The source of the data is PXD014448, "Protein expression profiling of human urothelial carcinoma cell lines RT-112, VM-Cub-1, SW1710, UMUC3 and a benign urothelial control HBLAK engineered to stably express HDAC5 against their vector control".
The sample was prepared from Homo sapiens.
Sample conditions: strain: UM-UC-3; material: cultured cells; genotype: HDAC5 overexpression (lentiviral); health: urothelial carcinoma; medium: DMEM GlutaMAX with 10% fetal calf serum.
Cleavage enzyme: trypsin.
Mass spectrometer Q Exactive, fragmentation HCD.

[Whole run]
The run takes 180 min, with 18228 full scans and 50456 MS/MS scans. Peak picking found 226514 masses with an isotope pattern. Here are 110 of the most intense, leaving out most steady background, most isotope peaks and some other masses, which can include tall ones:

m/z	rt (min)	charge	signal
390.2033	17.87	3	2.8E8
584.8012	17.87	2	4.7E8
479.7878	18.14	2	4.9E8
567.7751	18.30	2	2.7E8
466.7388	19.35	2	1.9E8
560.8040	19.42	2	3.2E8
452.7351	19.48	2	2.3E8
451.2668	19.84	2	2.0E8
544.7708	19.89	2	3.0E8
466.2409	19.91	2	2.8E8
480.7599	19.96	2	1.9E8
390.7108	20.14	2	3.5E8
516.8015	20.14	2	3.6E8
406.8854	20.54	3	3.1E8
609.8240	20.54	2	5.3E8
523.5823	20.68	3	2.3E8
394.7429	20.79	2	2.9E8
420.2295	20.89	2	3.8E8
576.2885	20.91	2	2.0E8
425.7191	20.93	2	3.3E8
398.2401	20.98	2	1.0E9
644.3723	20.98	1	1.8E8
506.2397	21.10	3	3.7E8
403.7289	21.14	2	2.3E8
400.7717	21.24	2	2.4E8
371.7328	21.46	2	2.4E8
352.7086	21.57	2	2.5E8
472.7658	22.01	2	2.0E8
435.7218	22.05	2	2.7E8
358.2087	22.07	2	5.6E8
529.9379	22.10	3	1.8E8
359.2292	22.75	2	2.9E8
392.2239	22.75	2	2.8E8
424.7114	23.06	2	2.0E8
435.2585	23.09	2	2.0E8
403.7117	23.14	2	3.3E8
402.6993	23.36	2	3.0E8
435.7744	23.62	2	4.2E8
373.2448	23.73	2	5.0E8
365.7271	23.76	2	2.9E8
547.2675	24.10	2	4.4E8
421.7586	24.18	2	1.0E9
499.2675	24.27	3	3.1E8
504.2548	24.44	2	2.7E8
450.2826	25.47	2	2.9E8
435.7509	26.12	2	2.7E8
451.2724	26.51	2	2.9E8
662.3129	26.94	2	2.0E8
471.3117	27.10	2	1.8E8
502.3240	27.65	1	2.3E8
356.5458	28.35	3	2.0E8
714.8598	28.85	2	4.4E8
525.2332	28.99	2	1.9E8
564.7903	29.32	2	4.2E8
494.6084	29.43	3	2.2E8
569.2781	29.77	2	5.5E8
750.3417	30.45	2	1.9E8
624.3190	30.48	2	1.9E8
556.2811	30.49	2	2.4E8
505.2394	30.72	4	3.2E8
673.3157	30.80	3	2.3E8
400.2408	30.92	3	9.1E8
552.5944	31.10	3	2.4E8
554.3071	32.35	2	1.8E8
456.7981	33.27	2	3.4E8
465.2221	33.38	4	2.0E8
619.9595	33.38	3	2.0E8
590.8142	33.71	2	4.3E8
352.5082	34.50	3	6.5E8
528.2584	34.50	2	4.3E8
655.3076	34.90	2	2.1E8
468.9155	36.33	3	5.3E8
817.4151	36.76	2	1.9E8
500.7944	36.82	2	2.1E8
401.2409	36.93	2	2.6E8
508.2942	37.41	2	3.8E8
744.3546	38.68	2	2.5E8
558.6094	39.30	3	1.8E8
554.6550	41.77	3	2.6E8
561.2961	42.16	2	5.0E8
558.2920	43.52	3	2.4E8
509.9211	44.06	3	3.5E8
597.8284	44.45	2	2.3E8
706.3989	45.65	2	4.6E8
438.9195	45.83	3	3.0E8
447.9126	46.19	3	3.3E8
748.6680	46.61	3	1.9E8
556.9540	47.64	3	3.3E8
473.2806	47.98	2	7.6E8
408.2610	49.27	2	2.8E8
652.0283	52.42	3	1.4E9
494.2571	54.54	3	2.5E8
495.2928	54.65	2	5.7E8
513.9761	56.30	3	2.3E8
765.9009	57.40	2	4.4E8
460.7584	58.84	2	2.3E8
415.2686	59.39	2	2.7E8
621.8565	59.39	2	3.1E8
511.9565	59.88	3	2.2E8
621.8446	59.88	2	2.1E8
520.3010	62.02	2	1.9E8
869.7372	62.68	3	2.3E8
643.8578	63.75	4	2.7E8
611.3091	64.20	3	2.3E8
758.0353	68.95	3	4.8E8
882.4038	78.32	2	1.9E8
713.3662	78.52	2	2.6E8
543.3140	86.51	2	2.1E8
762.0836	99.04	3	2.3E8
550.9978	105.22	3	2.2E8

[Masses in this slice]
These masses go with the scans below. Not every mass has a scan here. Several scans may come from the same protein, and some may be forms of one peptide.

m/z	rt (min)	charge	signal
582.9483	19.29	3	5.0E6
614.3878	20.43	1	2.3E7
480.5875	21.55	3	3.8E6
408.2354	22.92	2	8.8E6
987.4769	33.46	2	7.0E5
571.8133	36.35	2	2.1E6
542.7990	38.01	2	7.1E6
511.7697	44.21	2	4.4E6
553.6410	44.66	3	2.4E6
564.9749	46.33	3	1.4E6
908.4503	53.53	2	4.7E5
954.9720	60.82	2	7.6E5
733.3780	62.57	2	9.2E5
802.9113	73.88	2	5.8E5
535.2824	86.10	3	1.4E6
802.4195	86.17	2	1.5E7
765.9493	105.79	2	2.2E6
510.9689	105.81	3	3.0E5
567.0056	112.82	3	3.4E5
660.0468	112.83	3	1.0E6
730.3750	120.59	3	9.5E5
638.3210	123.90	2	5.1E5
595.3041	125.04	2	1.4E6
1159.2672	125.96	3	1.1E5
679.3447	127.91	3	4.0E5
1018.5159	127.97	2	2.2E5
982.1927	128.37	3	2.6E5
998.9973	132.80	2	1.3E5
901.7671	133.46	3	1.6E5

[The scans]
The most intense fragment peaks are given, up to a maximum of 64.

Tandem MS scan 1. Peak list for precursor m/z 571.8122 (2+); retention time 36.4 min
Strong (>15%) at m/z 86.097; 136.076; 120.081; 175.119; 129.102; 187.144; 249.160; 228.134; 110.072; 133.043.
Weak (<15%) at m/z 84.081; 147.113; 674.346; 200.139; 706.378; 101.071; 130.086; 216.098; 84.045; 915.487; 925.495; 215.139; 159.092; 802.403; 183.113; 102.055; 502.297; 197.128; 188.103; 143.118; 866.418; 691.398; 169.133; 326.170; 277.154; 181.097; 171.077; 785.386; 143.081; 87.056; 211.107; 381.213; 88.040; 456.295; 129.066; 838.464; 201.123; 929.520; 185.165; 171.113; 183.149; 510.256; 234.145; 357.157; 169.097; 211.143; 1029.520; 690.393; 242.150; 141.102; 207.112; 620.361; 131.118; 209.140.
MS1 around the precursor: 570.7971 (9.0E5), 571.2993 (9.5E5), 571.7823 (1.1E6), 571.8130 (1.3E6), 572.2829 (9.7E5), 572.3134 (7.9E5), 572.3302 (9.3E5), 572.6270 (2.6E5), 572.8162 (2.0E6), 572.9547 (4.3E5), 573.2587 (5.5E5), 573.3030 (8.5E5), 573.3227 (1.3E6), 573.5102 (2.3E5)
ID: INLQGDIVDR - 0.99
From: Alpha-adducin (ADD1, P35611)
Peak annotations: 86.097: imm(L/I), 175.119: y(1), 228.134: b(2), 674.346: y(6), 200.139: a(2), 101.071: imm(Q), 84.045: imm(Q-NH3), 915.487: y(8), 802.403: y(7), 502.297: y(4), 87.056: imm(N), 211.107: b(2)-NH3, 88.040: imm(D)

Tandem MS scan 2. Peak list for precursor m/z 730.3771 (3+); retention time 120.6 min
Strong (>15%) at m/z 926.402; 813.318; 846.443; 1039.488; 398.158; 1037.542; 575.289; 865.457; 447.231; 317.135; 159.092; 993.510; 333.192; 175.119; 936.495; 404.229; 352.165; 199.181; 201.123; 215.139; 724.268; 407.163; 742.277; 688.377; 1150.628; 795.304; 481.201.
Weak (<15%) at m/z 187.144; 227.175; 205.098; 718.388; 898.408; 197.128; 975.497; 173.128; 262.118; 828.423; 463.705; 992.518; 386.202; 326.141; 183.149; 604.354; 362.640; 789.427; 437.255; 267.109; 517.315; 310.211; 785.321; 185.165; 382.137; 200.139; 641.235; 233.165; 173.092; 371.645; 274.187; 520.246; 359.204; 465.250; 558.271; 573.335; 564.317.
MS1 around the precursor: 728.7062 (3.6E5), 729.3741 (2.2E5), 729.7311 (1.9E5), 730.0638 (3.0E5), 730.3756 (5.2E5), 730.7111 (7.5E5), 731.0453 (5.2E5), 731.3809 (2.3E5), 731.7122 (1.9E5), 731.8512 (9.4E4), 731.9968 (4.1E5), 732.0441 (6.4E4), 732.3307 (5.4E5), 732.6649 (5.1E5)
ID: HEDVC[Carbamidomethyl]TALLITAFNSLAWK - 0.99
From: Exportin-5 (XPO5, Q9HAV4)
Peak annotations: 926.402: b(8), 813.318: b(7), 846.443: y(15)-NH3^2, 1039.488: b(9), 398.158: b(7)-H2O^2, 1037.542: y(9), 865.457: y(7), 159.092: imm(W), 333.192: y(2), 936.495: y(8), 404.229: y(3), 199.181: LL-CO internal, 201.123: SL internal, 215.139: IT internal, 724.268: b(6)-H2O, 407.163: b(7)^2, 742.277: b(6), 1150.628: y(10), 795.304: b(7)-H2O, 481.201: b(4), 187.144: IT-CO internal, 227.175: LL internal, 718.388: y(6), 898.408: a(8), 197.128: IT-H2O internal, 173.128: SL-CO internal, 262.118: FN internal, 463.705: b(8)^2, 386.202: NSLA internal, 362.640: b(6)-H2O^2, 267.109: b(2), 517.315: y(4), 785.321: a(7), 382.137: b(3), 641.235: b(5), 173.092: TA internal, 371.645: b(6)^2, 520.246: b(9)^2

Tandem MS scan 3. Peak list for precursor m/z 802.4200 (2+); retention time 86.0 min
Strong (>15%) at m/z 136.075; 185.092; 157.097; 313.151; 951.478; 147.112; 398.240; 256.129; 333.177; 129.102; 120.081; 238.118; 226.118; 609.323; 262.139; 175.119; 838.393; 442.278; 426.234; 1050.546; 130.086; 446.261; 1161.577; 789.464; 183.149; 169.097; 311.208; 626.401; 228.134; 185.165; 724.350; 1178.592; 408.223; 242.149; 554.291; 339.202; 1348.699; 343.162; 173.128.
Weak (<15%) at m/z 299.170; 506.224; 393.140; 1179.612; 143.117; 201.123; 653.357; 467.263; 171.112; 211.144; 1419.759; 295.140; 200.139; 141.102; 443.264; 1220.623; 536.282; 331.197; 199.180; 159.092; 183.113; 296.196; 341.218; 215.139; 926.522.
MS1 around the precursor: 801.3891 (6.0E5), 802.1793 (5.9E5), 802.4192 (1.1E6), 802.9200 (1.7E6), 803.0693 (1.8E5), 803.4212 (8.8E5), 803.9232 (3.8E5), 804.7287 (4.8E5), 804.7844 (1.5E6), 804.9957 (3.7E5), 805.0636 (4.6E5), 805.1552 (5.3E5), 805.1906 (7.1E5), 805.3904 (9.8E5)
ID: SPAGLQVLNDYLADK - 0.99
From: Elongation factor 1-beta (EEF1B2, P24534)
Peak annotations: 136.075: imm(Y), 185.092: b(2), 157.097: a(2), 313.151: b(4), 951.478: y(8), 147.112: y(1), 398.240: a(5), 256.129: b(3), 333.177: y(3), 129.102: y(1)-H2O, 238.118: b(3)-H2O, 226.118: PAG internal, 609.323: y(5), 262.139: y(2), 838.393: y(7), 426.234: b(5), 1050.546: y(9), 130.086: y(1)-NH3, 446.261: y(4), 1161.577: y(10)-NH3, 169.097: PA internal, 228.134: a(3), 724.350: y(6), 1178.592: y(10), 408.223: b(5)-H2O, 242.149: LQ internal, 554.291: b(6), 339.202: PAGL internal, 1348.699: y(12), 343.162: LND internal, 299.170: GLQ internal, 506.224: LNDY internal, 393.140: NDY internal, 143.117: GL-CO internal, 653.357: b(7), 467.263: PAGLQ internal, 171.112: GL internal, 1419.759: y(13), 295.140: b(4)-H2O, 141.102: PA-CO internal, 536.282: b(6)-H2O, 341.218: LQV internal

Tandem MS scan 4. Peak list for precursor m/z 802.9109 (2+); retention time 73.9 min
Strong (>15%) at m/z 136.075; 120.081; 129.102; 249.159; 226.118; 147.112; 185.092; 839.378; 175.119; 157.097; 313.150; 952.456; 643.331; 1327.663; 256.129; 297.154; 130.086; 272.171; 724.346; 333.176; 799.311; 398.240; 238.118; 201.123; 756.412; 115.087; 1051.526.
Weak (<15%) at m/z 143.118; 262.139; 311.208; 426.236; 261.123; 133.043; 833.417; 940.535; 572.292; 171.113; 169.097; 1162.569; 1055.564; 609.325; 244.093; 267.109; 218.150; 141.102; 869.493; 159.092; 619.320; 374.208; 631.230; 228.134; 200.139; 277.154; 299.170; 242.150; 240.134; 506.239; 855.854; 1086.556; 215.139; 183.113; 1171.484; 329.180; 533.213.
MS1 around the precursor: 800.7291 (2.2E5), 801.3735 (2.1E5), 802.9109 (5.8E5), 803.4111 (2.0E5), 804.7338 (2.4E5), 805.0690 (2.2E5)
Relative to scan 3, this peptide measures about 0.98 Da heavier. Recurring here: scan 3's b(3), b(4), b(5), y(1), y(2), y(3), y(5) and y(6). Shifted by that mass: scan 3's y(7) to 839.378, y(8) to 952.456, y(9) to 1051.526.
ID: SPAGLQVLN[Deamidated]DYLADK - 0.99
From: Elongation factor 1-beta (EEF1B2, P24534)
Peak annotations: 136.075: imm(Y), 129.102: y(1)-H2O, 226.118: PAG internal, 147.112: y(1), 185.092: b(2), 839.378: y(7), 157.097: a(2), 313.150: b(4), 952.456: y(8), 256.129: b(3), 130.086: y(1)-NH3, 724.346: y(6), 333.176: y(3), 398.240: a(5), 238.118: b(3)-H2O, 1051.526: y(9), 262.139: y(2), 426.236: b(5), 1162.569: y(10)-NH3, 609.325: y(5), 228.134: a(3), 299.170: GLQ internal, 242.150: AGL internal

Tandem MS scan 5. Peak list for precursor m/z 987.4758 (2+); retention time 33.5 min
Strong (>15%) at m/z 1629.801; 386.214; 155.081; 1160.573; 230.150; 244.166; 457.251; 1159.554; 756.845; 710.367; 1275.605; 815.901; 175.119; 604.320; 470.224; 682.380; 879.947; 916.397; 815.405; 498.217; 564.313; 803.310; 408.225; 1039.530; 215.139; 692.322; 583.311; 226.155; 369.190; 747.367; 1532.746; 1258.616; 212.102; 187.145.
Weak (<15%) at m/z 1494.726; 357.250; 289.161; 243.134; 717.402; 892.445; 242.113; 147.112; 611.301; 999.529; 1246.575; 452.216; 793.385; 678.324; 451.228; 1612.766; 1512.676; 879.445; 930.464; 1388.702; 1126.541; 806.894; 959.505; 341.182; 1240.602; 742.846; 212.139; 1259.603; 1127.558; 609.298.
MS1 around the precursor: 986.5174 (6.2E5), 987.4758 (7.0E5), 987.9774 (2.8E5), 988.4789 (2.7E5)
ID: unassigned

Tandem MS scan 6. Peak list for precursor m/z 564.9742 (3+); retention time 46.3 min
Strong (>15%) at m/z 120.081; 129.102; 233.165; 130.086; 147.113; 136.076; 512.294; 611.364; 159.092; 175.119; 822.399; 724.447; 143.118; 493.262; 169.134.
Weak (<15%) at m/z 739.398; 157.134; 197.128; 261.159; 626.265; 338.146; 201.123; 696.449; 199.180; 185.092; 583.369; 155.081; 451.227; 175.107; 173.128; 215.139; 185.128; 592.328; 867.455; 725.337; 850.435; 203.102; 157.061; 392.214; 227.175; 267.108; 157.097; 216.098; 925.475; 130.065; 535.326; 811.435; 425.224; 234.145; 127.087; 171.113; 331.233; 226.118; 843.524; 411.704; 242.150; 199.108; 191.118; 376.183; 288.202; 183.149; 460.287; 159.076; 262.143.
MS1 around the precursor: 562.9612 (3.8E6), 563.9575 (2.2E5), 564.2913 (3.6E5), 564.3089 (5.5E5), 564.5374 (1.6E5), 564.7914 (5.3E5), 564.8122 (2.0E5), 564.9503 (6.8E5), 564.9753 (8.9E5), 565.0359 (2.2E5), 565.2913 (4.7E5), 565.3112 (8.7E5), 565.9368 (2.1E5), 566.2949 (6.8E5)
ID: RLNQVIFPVSYNDK - 0.99
From: N-alpha-acetyltransferase 50 (NAA50, Q9GZZ1)
Peak annotations: 120.081: imm(F), 129.102: y(1)-H2O, 130.086: y(1)-NH3, 147.113: y(1), 136.076: imm(Y), 512.294: b(4), 611.364: b(5), 822.399: y(7), 724.447: b(6), 696.449: a(6), 583.369: a(5), 127.087: b(2)-NH3^2, 411.704: y(7)^2, 376.183: y(3), 262.143: y(2)

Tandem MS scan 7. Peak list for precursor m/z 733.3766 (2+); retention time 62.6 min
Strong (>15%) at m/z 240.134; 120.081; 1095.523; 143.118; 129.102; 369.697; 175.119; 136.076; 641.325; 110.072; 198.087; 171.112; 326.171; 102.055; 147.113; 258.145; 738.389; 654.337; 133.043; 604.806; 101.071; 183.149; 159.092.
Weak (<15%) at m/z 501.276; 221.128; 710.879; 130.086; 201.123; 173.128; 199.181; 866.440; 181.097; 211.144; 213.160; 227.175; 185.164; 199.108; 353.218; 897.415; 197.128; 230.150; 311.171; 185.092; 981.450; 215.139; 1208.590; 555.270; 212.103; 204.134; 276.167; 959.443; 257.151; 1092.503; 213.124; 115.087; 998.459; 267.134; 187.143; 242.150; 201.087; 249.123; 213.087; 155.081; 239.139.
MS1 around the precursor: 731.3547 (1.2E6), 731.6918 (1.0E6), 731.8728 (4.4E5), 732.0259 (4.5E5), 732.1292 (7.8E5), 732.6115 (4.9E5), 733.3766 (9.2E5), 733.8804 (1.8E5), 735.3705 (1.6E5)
ID: AVGPSSTQLYM[Carbamidomethyl]VR - 0.40 / GSLLDFLKSDEGGK - 0.10 / anything else - 0.50
More than one peptide fits the precursor and some of the fragments.
From: Cytoplasmic FMR1-interacting protein 1 (CYFIP1, Q7L576), if the peptide is right
Peak annotations for the leading candidate: 143.118: a(2), 175.119: y(1), 136.076: imm(Y), 171.112: b(2), 738.389: y(5), 101.071: imm(Q), 866.440: y(6)

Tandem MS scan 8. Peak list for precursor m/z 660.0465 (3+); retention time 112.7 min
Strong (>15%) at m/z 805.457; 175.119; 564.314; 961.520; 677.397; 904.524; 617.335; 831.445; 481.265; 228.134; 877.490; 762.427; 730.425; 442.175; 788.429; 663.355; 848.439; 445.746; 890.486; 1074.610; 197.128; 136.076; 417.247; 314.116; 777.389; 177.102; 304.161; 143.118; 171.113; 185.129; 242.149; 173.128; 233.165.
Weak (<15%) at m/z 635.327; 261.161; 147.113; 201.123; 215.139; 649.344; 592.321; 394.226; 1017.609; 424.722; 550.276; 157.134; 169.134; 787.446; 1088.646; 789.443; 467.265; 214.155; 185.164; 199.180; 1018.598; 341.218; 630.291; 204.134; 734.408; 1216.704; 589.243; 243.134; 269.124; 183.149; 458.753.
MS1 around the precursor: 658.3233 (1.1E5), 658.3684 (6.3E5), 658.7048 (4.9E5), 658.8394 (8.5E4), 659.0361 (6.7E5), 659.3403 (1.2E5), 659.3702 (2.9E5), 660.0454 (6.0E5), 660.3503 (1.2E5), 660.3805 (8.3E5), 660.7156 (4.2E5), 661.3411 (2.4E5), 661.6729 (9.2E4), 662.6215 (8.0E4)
ID: IGGQVHAVQALVQLFLER - 0.99
From: Wings apart-like protein homolog (WAPL, Q7Z5K2)
Peak annotations: 805.457: y(6), 175.119: y(1), 564.314: y(4), 961.520: b(10), 677.397: y(5), 904.524: y(7), 481.265: b(10)^2, 228.134: b(3), 762.427: b(8), 788.429: y(6)-NH3, 663.355: b(7), 445.746: b(9)^2, 890.486: b(9), 1074.610: b(11), 417.247: y(3), 304.161: y(2), 143.118: a(2), 171.113: b(2), 185.129: AL internal, 242.149: QL internal, 233.165: LF-CO internal, 261.161: LF internal, 215.139: LE-CO internal, 592.321: b(6), 394.226: y(6)-H2O^2, 1017.609: y(8), 157.134: AL-CO internal, 787.446: y(6)-H2O, 1088.646: y(9), 214.155: QL-CO internal, 341.218: LVQ internal, 1216.704: y(10), 243.134: LE internal

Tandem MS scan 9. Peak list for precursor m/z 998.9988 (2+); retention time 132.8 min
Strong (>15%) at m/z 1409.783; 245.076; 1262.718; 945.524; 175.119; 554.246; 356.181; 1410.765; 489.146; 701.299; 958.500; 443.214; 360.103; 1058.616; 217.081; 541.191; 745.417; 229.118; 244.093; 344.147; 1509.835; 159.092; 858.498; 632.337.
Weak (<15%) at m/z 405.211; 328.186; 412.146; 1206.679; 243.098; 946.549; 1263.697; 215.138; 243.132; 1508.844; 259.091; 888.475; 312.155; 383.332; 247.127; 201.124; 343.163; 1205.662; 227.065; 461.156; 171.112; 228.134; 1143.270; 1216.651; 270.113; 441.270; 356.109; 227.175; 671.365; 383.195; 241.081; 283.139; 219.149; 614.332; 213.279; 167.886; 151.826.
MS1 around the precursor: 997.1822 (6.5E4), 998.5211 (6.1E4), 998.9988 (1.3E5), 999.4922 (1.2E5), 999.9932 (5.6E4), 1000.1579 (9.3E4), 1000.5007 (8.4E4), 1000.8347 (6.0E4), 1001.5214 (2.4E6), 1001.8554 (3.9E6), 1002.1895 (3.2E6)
ID: DEDEVFGFISLLNLTER - 0.99
From: BRCA2 and CDKN1A-interacting protein (BCCIP, Q9P287)
Peak annotations: 1409.783: y(12), 245.076: b(2), 1262.718: y(11), 945.524: y(8), 175.119: y(1), 489.146: b(4), 360.103: b(3), 1058.616: y(9), 217.081: a(2), 745.417: y(6), 229.118: EV internal, 344.147: DEV internal, 858.498: y(7), 632.337: y(5), 405.211: y(3), 215.138: LT internal, 1508.844: y(13), 201.124: IS internal, 227.065: b(2)-H2O, 228.134: LN internal, 227.175: LL internal, 614.332: y(5)-H2O

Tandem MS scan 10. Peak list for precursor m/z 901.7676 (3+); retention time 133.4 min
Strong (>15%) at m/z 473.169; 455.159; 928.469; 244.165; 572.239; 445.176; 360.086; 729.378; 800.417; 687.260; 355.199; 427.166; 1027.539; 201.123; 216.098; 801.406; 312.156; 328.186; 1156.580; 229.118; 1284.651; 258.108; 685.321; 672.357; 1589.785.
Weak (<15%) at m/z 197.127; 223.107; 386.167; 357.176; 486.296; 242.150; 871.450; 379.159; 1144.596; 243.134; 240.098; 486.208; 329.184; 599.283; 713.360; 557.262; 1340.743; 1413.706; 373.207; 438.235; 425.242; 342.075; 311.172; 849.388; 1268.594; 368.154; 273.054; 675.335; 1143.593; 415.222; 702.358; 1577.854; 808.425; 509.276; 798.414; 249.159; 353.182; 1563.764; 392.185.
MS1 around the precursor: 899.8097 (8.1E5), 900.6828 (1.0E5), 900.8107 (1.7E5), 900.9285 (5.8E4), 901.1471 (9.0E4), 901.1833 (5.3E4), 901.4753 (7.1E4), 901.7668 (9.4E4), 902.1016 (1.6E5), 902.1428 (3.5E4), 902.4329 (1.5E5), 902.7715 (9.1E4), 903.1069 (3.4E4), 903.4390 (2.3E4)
ID: C[Pyro-carbamidomethyl]ESLVDIYSQLQQEVGAAGGELEPK - 0.75 / anything else - 0.25
From: Signal transducer and activator of transcription 6 (STAT6, P42226), if the peptide is right
Peak annotations: 473.169: b(4), 455.159: b(4)-H2O, 928.469: y(10), 244.165: y(2), 572.239: b(5), 445.176: a(4), 360.086: b(3), 729.378: y(7), 800.417: y(8), 687.260: b(6), 355.199: y(3)-H2O, 1027.539: y(11), 201.123: SL internal, 216.098: SQ internal, 328.186: LVD internal, 1156.580: y(12), 229.118: DI internal, 1284.651: y(13), 258.108: QE internal, 672.357: y(6), 386.167: QQE internal, 357.176: QEV internal, 486.296: y(4), 242.150: QL internal, 871.450: y(9), 379.159: YSQ internal, 243.134: EL internal, 240.098: QE-H2O internal, 329.184: SQL internal, 373.207: y(3), 342.075: b(3)-H2O, 311.172: SQL-H2O internal, 368.154: QQE-H2O internal, 273.054: b(2), 415.222: SLVD internal

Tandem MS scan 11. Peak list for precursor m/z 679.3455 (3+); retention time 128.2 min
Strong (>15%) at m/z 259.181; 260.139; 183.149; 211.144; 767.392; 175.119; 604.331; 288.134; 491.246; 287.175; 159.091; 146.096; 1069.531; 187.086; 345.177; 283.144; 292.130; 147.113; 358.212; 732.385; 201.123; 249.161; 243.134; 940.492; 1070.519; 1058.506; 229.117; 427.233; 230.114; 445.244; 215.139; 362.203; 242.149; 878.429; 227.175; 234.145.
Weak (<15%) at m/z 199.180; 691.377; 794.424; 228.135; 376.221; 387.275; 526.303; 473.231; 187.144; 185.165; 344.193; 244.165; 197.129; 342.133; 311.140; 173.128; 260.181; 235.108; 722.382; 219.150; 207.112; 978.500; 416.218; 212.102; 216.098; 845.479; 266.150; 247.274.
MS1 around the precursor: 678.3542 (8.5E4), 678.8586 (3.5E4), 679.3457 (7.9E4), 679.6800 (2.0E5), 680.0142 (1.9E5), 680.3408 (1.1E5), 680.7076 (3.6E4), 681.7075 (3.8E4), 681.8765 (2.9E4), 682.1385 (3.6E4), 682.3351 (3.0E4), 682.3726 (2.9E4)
ID: TWPLFSVFYQYLEQSK - 0.99
From: DCN1-like protein 5 (DCUN1D5, Q9BTE7)
Peak annotations: 260.139: a(2), 767.392: y(6), 604.331: y(5), 288.134: b(2), 491.246: y(4), 159.091: imm(W), 345.177: y(3)-NH3, 147.113: y(1), 358.212: PLF internal, 1058.506: y(8), 445.244: PLFS internal, 362.203: y(3), 878.429: y(7)-NH3, 234.145: y(2), 691.377: PLFSVF internal, 473.231: y(4)-H2O, 344.193: y(3)-H2O, 978.500: b(8)

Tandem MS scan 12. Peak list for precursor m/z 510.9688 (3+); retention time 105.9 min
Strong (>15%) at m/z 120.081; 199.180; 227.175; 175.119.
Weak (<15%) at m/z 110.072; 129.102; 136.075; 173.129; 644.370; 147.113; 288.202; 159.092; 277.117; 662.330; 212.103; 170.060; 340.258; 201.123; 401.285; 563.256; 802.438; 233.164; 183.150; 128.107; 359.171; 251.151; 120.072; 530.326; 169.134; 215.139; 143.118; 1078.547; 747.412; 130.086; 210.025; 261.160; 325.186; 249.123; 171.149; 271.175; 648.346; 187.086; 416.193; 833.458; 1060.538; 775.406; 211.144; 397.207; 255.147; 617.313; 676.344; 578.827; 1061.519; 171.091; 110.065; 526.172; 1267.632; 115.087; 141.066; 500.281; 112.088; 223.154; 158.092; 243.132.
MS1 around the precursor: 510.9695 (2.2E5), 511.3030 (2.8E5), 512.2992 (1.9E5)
ID: ILLIFEGTNEILR - 0.99
From: Complex I assembly factor ACAD9, mitochondrial (ACAD9, Q9H845)
Peak annotations: 120.081: imm(F), 199.180: a(2), 227.175: b(2), 175.119: y(1), 644.370: y(5), 288.202: y(2), 277.117: FE internal, 340.258: b(3), 401.285: y(3), 802.438: y(7), 233.164: IF-CO internal, 530.326: y(4), 215.139: EI-CO internal, 1078.547: y(9), 261.160: IF internal, 249.123: FE-CO internal, 271.175: y(2)-NH3, 1060.538: y(9)-H2O, 1061.519: y(9)-NH3, 112.088: imm(R-NH3), 158.092: y(1)-NH3, 243.132: EI internal

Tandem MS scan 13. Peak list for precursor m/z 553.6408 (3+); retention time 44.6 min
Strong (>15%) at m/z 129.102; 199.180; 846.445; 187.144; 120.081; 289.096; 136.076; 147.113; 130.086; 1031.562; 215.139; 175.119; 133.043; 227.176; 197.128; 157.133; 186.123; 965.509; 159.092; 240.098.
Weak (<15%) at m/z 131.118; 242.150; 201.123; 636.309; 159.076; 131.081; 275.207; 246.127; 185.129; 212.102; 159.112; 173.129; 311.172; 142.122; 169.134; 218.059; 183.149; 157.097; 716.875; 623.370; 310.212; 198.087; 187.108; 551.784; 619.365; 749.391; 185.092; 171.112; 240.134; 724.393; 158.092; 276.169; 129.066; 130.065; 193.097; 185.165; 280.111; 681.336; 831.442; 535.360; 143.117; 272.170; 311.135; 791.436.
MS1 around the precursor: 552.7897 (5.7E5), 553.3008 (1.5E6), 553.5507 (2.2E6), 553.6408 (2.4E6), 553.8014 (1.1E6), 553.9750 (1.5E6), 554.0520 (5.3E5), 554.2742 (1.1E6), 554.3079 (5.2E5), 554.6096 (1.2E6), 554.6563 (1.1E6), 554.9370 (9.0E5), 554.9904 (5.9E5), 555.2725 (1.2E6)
ID: LIAGC[Carbamidomethyl]IGKPLGEQFR - 0.90
From: Exportin-5 (XPO5, Q9HAV4)
Peak annotations: 199.180: a(2), 846.445: y(7), 120.081: imm(F), 289.096: AGC[Carbamidomethyl] internal, 1031.562: y(9), 175.119: y(1), 133.043: imm(C(cam)), 227.176: b(2), 242.150: IAG internal, 636.309: y(5), 716.875: y(13)^2, 749.391: y(6), 158.092: y(1)-NH3

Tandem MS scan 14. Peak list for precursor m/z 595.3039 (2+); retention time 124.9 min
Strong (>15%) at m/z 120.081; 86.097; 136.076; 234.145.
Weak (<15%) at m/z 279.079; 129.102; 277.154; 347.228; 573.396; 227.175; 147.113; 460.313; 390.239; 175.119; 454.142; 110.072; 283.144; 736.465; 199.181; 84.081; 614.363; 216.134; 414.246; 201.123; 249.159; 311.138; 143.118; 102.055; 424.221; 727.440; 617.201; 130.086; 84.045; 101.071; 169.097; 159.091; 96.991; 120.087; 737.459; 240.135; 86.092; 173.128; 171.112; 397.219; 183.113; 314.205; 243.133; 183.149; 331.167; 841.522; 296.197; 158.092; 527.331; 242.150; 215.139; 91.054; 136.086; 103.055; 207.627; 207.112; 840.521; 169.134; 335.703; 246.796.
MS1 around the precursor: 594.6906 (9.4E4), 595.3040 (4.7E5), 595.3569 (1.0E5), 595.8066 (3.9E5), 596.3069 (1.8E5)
ID: C[Pyro-carbamidomethyl]YFYLLISK - 0.70 / anything else - 0.30
From: BRCA2 and CDKN1A-interacting protein (BCCIP, Q9P287), if the peptide is right
Peak annotations: 120.081: imm(F), 86.097: imm(L/I), 136.076: imm(Y), 234.145: y(2), 279.079: a(2), 129.102: y(1)-H2O, 277.154: YL internal, 347.228: y(3), 573.396: y(5), 227.175: LL internal, 147.113: y(1), 460.313: y(4), 390.239: YLL internal, 454.142: b(3), 283.144: YF-CO internal, 736.465: y(6), 199.181: LL-CO internal, 84.081: imm(K-NH3), 216.134: y(2)-H2O, 201.123: IS internal, 249.159: YL-CO internal, 311.138: YF internal, 424.221: FYL internal, 617.201: b(4), 130.086: y(1)-NH3, 173.128: IS-CO internal, 183.113: IS-H2O internal, 314.205: LIS internal, 296.197: LIS-H2O internal

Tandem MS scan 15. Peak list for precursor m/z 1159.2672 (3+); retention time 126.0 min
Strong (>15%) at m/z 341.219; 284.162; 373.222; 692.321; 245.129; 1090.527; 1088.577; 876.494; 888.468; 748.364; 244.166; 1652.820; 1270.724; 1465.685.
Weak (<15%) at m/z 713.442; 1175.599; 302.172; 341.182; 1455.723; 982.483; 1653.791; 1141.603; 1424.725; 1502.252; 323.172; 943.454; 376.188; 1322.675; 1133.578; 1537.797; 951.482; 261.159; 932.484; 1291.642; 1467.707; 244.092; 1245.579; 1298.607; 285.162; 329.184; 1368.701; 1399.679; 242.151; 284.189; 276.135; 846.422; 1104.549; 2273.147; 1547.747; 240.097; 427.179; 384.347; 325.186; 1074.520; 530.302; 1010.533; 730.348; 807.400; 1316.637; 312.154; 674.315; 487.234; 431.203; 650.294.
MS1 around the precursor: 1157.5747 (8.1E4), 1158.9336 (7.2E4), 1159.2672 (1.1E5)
ID: STILGPPGSVYEGGVFFLDITFSPDYPFKPPK with an M+3 precursor - 0.90
From: Ubiquitin-conjugating enzyme E2 E2 (UBE2E2, Q96LR5)
Peak annotations: 341.219: y(3), 284.162: b(3)-H2O, 373.222: PFK internal, 1088.577: y(9), 876.494: y(7), 748.364: PDYPFK internal, 244.166: y(2), 713.442: y(6), 1175.599: y(10), 302.172: b(3), 341.182: PGSV internal, 376.188: FLD internal, 1322.675: y(11), 244.092: EGG internal

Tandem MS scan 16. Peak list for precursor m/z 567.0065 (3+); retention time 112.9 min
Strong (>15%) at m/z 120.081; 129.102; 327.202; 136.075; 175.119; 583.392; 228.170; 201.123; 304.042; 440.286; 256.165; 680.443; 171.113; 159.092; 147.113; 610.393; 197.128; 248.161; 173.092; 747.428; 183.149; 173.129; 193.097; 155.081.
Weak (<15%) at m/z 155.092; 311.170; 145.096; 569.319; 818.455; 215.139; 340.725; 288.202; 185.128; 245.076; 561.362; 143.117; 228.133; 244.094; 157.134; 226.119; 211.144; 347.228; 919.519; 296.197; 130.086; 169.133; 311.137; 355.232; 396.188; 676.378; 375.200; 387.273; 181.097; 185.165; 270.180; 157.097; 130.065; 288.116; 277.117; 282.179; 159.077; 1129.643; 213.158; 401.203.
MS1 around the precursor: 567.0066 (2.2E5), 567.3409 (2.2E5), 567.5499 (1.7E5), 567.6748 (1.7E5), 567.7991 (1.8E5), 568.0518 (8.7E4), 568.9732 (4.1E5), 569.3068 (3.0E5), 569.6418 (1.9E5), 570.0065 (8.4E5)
ID: [Carbamidomethyl]-VVALIGVATAADTLVTK - 0.90
From: Palmitoyl-protein thioesterase ABHD10, mitochondrial (ABHD10, Q9NUJ1)
Peak annotations: 129.102: a(1), 327.202: b(3), 228.170: a(2), 440.286: b(4), 256.165: b(2), 147.113: y(1), 610.393: b(6), 248.161: y(2), 747.428: y(7), 818.455: y(8), 561.362: y(5), 228.133: GVA internal, 347.228: y(3), 919.519: y(9), 130.086: y(1)-NH3, 355.232: ALIG internal, 676.378: y(6), 270.180: IGV internal, 157.097: b(1), 288.116: ADT internal, 401.203: ADTL internal

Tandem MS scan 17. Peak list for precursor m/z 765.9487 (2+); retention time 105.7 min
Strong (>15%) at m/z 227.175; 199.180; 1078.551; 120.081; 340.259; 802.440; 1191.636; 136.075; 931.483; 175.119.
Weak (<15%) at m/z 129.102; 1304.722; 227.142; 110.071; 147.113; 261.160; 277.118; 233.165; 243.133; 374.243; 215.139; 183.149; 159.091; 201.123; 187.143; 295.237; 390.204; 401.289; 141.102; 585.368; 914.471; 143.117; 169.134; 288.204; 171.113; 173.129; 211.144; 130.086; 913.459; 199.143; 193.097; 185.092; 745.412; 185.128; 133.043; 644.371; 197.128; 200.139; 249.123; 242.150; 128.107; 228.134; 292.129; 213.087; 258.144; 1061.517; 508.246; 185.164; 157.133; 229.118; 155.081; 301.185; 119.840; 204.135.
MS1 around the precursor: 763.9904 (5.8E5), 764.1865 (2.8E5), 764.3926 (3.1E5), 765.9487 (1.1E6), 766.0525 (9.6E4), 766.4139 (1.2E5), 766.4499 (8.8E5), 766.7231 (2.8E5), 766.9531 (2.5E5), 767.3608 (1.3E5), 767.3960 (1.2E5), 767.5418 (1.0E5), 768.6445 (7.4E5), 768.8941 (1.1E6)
Same neutral mass as scan 12, in a different charge state and at about the same time. The peaks in common include scan 12's b(2), b(3), y(1), y(2), y(3), y(5), y(7) and y(9).
ID: ILLIFEGTNEILR - 0.99
From: Complex I assembly factor ACAD9, mitochondrial (ACAD9, Q9H845)
Peak annotations: 227.175: b(2), 199.180: a(2), 1078.551: y(9), 120.081: imm(F), 340.259: b(3), 802.440: y(7), 1191.636: y(10), 931.483: y(8), 175.119: y(1), 1304.722: y(11), 261.160: IF internal, 277.118: FE internal, 233.165: IF-CO internal, 243.133: EI internal, 374.243: LIF internal, 215.139: EI-CO internal, 390.204: IFE internal, 401.289: y(3), 288.204: y(2), 644.371: y(5), 249.123: FE-CO internal, 1061.517: y(9)-NH3

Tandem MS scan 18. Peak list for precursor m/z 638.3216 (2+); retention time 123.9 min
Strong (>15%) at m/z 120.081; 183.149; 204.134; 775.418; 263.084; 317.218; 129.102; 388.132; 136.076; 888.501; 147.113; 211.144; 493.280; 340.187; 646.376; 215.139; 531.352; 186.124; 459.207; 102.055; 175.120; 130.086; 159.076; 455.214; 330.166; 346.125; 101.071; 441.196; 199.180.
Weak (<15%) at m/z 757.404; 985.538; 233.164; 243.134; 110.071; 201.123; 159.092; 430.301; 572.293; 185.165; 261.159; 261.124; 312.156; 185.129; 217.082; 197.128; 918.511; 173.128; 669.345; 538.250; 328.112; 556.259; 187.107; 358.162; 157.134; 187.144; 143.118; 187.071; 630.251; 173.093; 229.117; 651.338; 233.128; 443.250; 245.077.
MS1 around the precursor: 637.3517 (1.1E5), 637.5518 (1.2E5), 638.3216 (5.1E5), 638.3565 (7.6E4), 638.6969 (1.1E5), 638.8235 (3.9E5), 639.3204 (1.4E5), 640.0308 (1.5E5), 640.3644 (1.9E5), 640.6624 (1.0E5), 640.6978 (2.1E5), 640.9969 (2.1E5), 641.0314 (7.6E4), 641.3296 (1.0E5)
ID: C[Pyro-carbamidomethyl]FPLEDTLLGK - 0.75 / anything else - 0.25
From: Wings apart-like protein homolog (WAPL, Q7Z5K2), if the peptide is right
Peak annotations: 120.081: imm(F), 183.149: PL-CO internal, 204.134: y(2), 775.418: y(7), 263.084: a(2), 317.218: y(3), 129.102: y(1)-H2O, 388.132: b(3), 888.501: y(8), 147.113: y(1), 211.144: PL internal, 493.280: y(9)^2, 340.187: PLE internal, 646.376: y(6), 215.139: TL internal, 531.352: y(5), 186.124: y(2)-H2O, 459.207: LEDT internal, 102.055: imm(E), 130.086: y(1)-NH3, 455.214: PLED internal, 330.166: DTL internal, 346.125: EDT internal, 757.404: y(7)-H2O, 243.134: LE internal, 430.301: y(4), 312.156: DTL-H2O internal, 217.082: DT internal, 197.128: TL-H2O internal, 669.345: PLEDTL internal, 328.112: EDT-H2O internal, 556.259: PLEDT internal, 187.107: y(2)-NH3, 358.162: LED internal, 187.144: TL-CO internal, 443.250: DTLL internal, 245.077: ED internal

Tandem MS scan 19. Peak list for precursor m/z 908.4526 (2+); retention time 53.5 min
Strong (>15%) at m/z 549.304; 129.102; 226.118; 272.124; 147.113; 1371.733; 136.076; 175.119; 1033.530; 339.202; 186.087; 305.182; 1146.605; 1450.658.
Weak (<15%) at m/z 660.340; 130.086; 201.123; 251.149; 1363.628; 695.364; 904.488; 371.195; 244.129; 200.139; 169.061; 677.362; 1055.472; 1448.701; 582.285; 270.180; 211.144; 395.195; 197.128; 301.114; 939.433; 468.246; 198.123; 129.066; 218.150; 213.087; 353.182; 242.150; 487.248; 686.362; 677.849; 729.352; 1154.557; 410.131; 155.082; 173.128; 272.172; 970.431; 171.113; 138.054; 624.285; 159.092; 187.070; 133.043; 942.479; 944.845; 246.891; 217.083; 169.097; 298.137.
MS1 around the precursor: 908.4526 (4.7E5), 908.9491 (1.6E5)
ID: GQDGSPQIENIQPFSAK - 0.99
From: Signal transducer and activator of transcription 6 (STAT6, P42226)
Peak annotations: 549.304: y(5), 129.102: y(1)-H2O, 147.113: y(1), 1371.733: y(12), 1033.530: y(9), 339.202: PQI internal, 186.087: b(2), 305.182: y(3), 1146.605: y(10), 660.340: y(6)-NH3, 130.086: y(1)-NH3, 201.123: y(2)-NH3, 904.488: y(8), 371.195: QIE internal, 200.139: y(2)-H2O, 169.061: b(2)-NH3, 677.362: y(6), 582.285: PQIEN internal, 301.114: b(3), 468.246: PQIE internal, 218.150: y(2), 353.182: QIE-H2O internal, 686.362: y(12)^2, 677.849: y(12)-NH3^2

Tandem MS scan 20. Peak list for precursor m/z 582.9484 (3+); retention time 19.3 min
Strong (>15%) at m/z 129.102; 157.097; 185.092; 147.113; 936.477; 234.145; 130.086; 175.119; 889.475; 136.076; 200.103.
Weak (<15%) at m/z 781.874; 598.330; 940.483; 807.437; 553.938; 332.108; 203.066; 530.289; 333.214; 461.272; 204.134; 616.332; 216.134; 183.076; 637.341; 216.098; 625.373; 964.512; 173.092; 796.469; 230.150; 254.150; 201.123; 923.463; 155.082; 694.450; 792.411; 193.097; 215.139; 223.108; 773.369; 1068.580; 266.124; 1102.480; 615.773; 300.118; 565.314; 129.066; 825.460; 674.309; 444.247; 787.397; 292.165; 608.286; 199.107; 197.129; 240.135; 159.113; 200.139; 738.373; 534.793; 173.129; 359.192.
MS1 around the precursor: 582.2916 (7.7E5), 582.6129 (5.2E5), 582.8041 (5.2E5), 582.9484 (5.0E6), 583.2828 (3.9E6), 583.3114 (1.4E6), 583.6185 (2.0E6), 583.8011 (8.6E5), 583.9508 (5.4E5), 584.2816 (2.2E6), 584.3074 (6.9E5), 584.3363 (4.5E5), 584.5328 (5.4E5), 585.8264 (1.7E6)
ID: SPSDEYKDNLHQVSK - 0.99
From: mRNA turnover protein 4 homolog (MRTO4, Q9UKD2)
Peak annotations: 129.102: y(1)-H2O, 157.097: a(2), 185.092: b(2), 147.113: y(1), 234.145: y(2), 130.086: y(1)-NH3, 136.076: imm(Y), 781.874: y(13)^2, 598.330: y(5), 940.483: y(8), 553.938: y(14)^3, 332.108: SDE internal, 203.066: SD internal, 333.214: y(3), 461.272: y(4), 216.134: y(2)-H2O, 923.463: y(8)-NH3, 773.369: y(13)-NH3^2, 1068.580: y(9), 266.124: HQ internal, 300.118: PSD internal, 825.460: y(7), 444.247: y(4)-NH3, 292.165: YK internal, 534.793: y(9)^2

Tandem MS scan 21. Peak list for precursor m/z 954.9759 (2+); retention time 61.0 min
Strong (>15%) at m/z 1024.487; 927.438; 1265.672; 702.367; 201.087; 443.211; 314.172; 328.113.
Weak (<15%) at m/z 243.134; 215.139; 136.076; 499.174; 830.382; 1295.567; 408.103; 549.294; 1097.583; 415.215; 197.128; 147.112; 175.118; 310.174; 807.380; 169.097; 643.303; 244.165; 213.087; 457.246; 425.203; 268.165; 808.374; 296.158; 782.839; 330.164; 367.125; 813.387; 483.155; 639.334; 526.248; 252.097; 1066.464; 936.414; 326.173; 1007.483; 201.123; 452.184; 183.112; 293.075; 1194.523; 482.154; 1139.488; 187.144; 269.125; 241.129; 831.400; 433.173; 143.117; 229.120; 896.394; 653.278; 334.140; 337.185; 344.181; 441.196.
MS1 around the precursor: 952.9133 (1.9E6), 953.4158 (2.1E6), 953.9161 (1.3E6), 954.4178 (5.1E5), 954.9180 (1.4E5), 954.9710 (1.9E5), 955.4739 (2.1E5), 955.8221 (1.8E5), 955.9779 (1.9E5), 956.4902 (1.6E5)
ID: ELAEITLDPPPNC[Carbamidomethyl]SAGPK - 0.90
From: Ubiquitin-conjugating enzyme E2 E2 (UBE2E2, Q96LR5) (or a close relative)
Peak annotations: 1024.487: y(10), 927.438: y(9), 201.087: AE internal, 443.211: b(4), 314.172: b(3), 243.134: b(2), 215.139: a(2), 830.382: y(8), 147.112: y(1), 244.165: y(2), 213.087: DP internal, 425.203: b(4)-H2O, 296.158: b(3)-H2O, 330.164: TLD internal, 639.334: b(6)-H2O, 326.173: LDP internal, 201.123: LD-CO internal, 229.120: LD internal, 344.181: EIT internal

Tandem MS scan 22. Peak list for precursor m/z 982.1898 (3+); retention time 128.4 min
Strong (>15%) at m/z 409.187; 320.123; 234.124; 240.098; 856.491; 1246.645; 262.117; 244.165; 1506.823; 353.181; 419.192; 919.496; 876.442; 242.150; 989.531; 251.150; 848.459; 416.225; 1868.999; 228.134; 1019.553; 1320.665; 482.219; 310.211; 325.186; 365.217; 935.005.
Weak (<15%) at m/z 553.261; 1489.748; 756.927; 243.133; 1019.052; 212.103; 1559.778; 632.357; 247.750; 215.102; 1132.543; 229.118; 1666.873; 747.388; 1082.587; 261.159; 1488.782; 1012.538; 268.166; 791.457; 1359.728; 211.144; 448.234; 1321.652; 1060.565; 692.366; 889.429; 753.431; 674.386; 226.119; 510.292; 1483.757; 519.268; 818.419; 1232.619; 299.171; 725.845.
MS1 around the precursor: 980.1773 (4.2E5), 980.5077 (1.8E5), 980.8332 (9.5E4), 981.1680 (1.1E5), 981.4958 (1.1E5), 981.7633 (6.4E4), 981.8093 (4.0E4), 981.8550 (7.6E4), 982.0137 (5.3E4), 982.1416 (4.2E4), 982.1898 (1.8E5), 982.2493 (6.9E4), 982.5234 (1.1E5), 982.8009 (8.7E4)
ID: NFFLQSGLPAPVLAEIWALSDLNKDGK with an M+1 precursor - 0.75 / NFFLQ[Deamidated]SGLPAPVLAEIWALSDLNKDGK - 0.15
Deamidation and a 13C precursor both add about 1 Da.
From: Intersectin-2 (ITSN2, Q9NZM3)
Peak annotations for the leading candidate: 409.187: b(3), 234.124: a(2), 1246.645: y(11), 262.117: b(2), 876.442: y(8), 989.531: y(9), 1868.999: y(17), 1019.553: y(19)^2+i, 310.211: PVL internal, 365.217: PAPV internal, 935.005: y(17)^2, 1019.052: y(19)^2, 1559.778: y(14), 1488.782: y(13), 268.166: GLP internal, 1359.728: y(12), 1060.565: y(10), 674.386: y(6), 510.292: PVLAE internal

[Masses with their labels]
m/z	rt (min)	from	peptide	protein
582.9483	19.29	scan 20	SPSDEYKDNLHQVSK	MRTO4
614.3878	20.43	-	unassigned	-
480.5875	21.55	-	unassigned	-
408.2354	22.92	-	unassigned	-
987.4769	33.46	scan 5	unassigned	-
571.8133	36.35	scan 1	INLQGDIVDR	ADD1
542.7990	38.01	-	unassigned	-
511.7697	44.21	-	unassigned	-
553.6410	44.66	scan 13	LIAGC[Carbamidomethyl]IGKPLGEQFR	XPO5
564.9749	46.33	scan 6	RLNQVIFPVSYNDK	NAA50
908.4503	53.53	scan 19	GQDGSPQIENIQPFSAK	STAT6
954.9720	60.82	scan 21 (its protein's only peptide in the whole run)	ELAEITLDPPPNC[Carbamidomethyl]SAGPK	UBE2E2 (or a close relative) (rests on one peptide)
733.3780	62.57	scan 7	AVGPSSTQLYM[Carbamidomethyl]VR (only a guess)	CYFIP1, if the peptide is right
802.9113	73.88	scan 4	SPAGLQVLN[Deamidated]DYLADK	EEF1B2
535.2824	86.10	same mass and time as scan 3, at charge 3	SPAGLQVLNDYLADK	EEF1B2
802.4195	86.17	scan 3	SPAGLQVLNDYLADK	EEF1B2
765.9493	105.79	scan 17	ILLIFEGTNEILR	ACAD9
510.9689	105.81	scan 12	ILLIFEGTNEILR	ACAD9
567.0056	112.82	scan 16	[Carbamidomethyl]-VVALIGVATAADTLVTK	ABHD10
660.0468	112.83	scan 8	IGGQVHAVQALVQLFLER	WAPL
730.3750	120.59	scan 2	HEDVC[Carbamidomethyl]TALLITAFNSLAWK	XPO5
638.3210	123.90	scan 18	C[Pyro-carbamidomethyl]FPLEDTLLGK (uncertain)	WAPL, if the peptide is right
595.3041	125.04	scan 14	C[Pyro-carbamidomethyl]YFYLLISK (uncertain)	BCCIP, if the peptide is right
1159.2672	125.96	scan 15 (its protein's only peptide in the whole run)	STILGPPGSVYEGGVFFLDITFSPDYPFKPPK with an M+3 precursor	UBE2E2 (rests on one peptide)
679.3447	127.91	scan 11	TWPLFSVFYQYLEQSK	DCUN1D5
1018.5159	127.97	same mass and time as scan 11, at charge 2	TWPLFSVFYQYLEQSK	DCUN1D5
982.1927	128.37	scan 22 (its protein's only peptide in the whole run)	NFFLQSGLPAPVLAEIWALSDLNKDGK with an M+1 precursor (uncertain)	ITSN2 (rests on one peptide)
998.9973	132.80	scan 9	DEDEVFGFISLLNLTER	BCCIP
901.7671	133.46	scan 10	C[Pyro-carbamidomethyl]ESLVDIYSQLQQEVGAAGGELEPK (uncertain)	STAT6, if the peptide is right

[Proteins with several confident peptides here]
- Scans 2 and 13: 2 peptides of Exportin-5 (XPO5, Q9HAV4). These scans cover residues 1021-1039 and 1153-1167 of its 1204 residues.
- Scans 15 and 21: 2 peptides of Ubiquitin-conjugating enzyme E2 E2 (UBE2E2, Q96LR5). These scans cover residues 63-80 and 89-120 of its 201 residues. 1 of the peptides could also come from a close relative.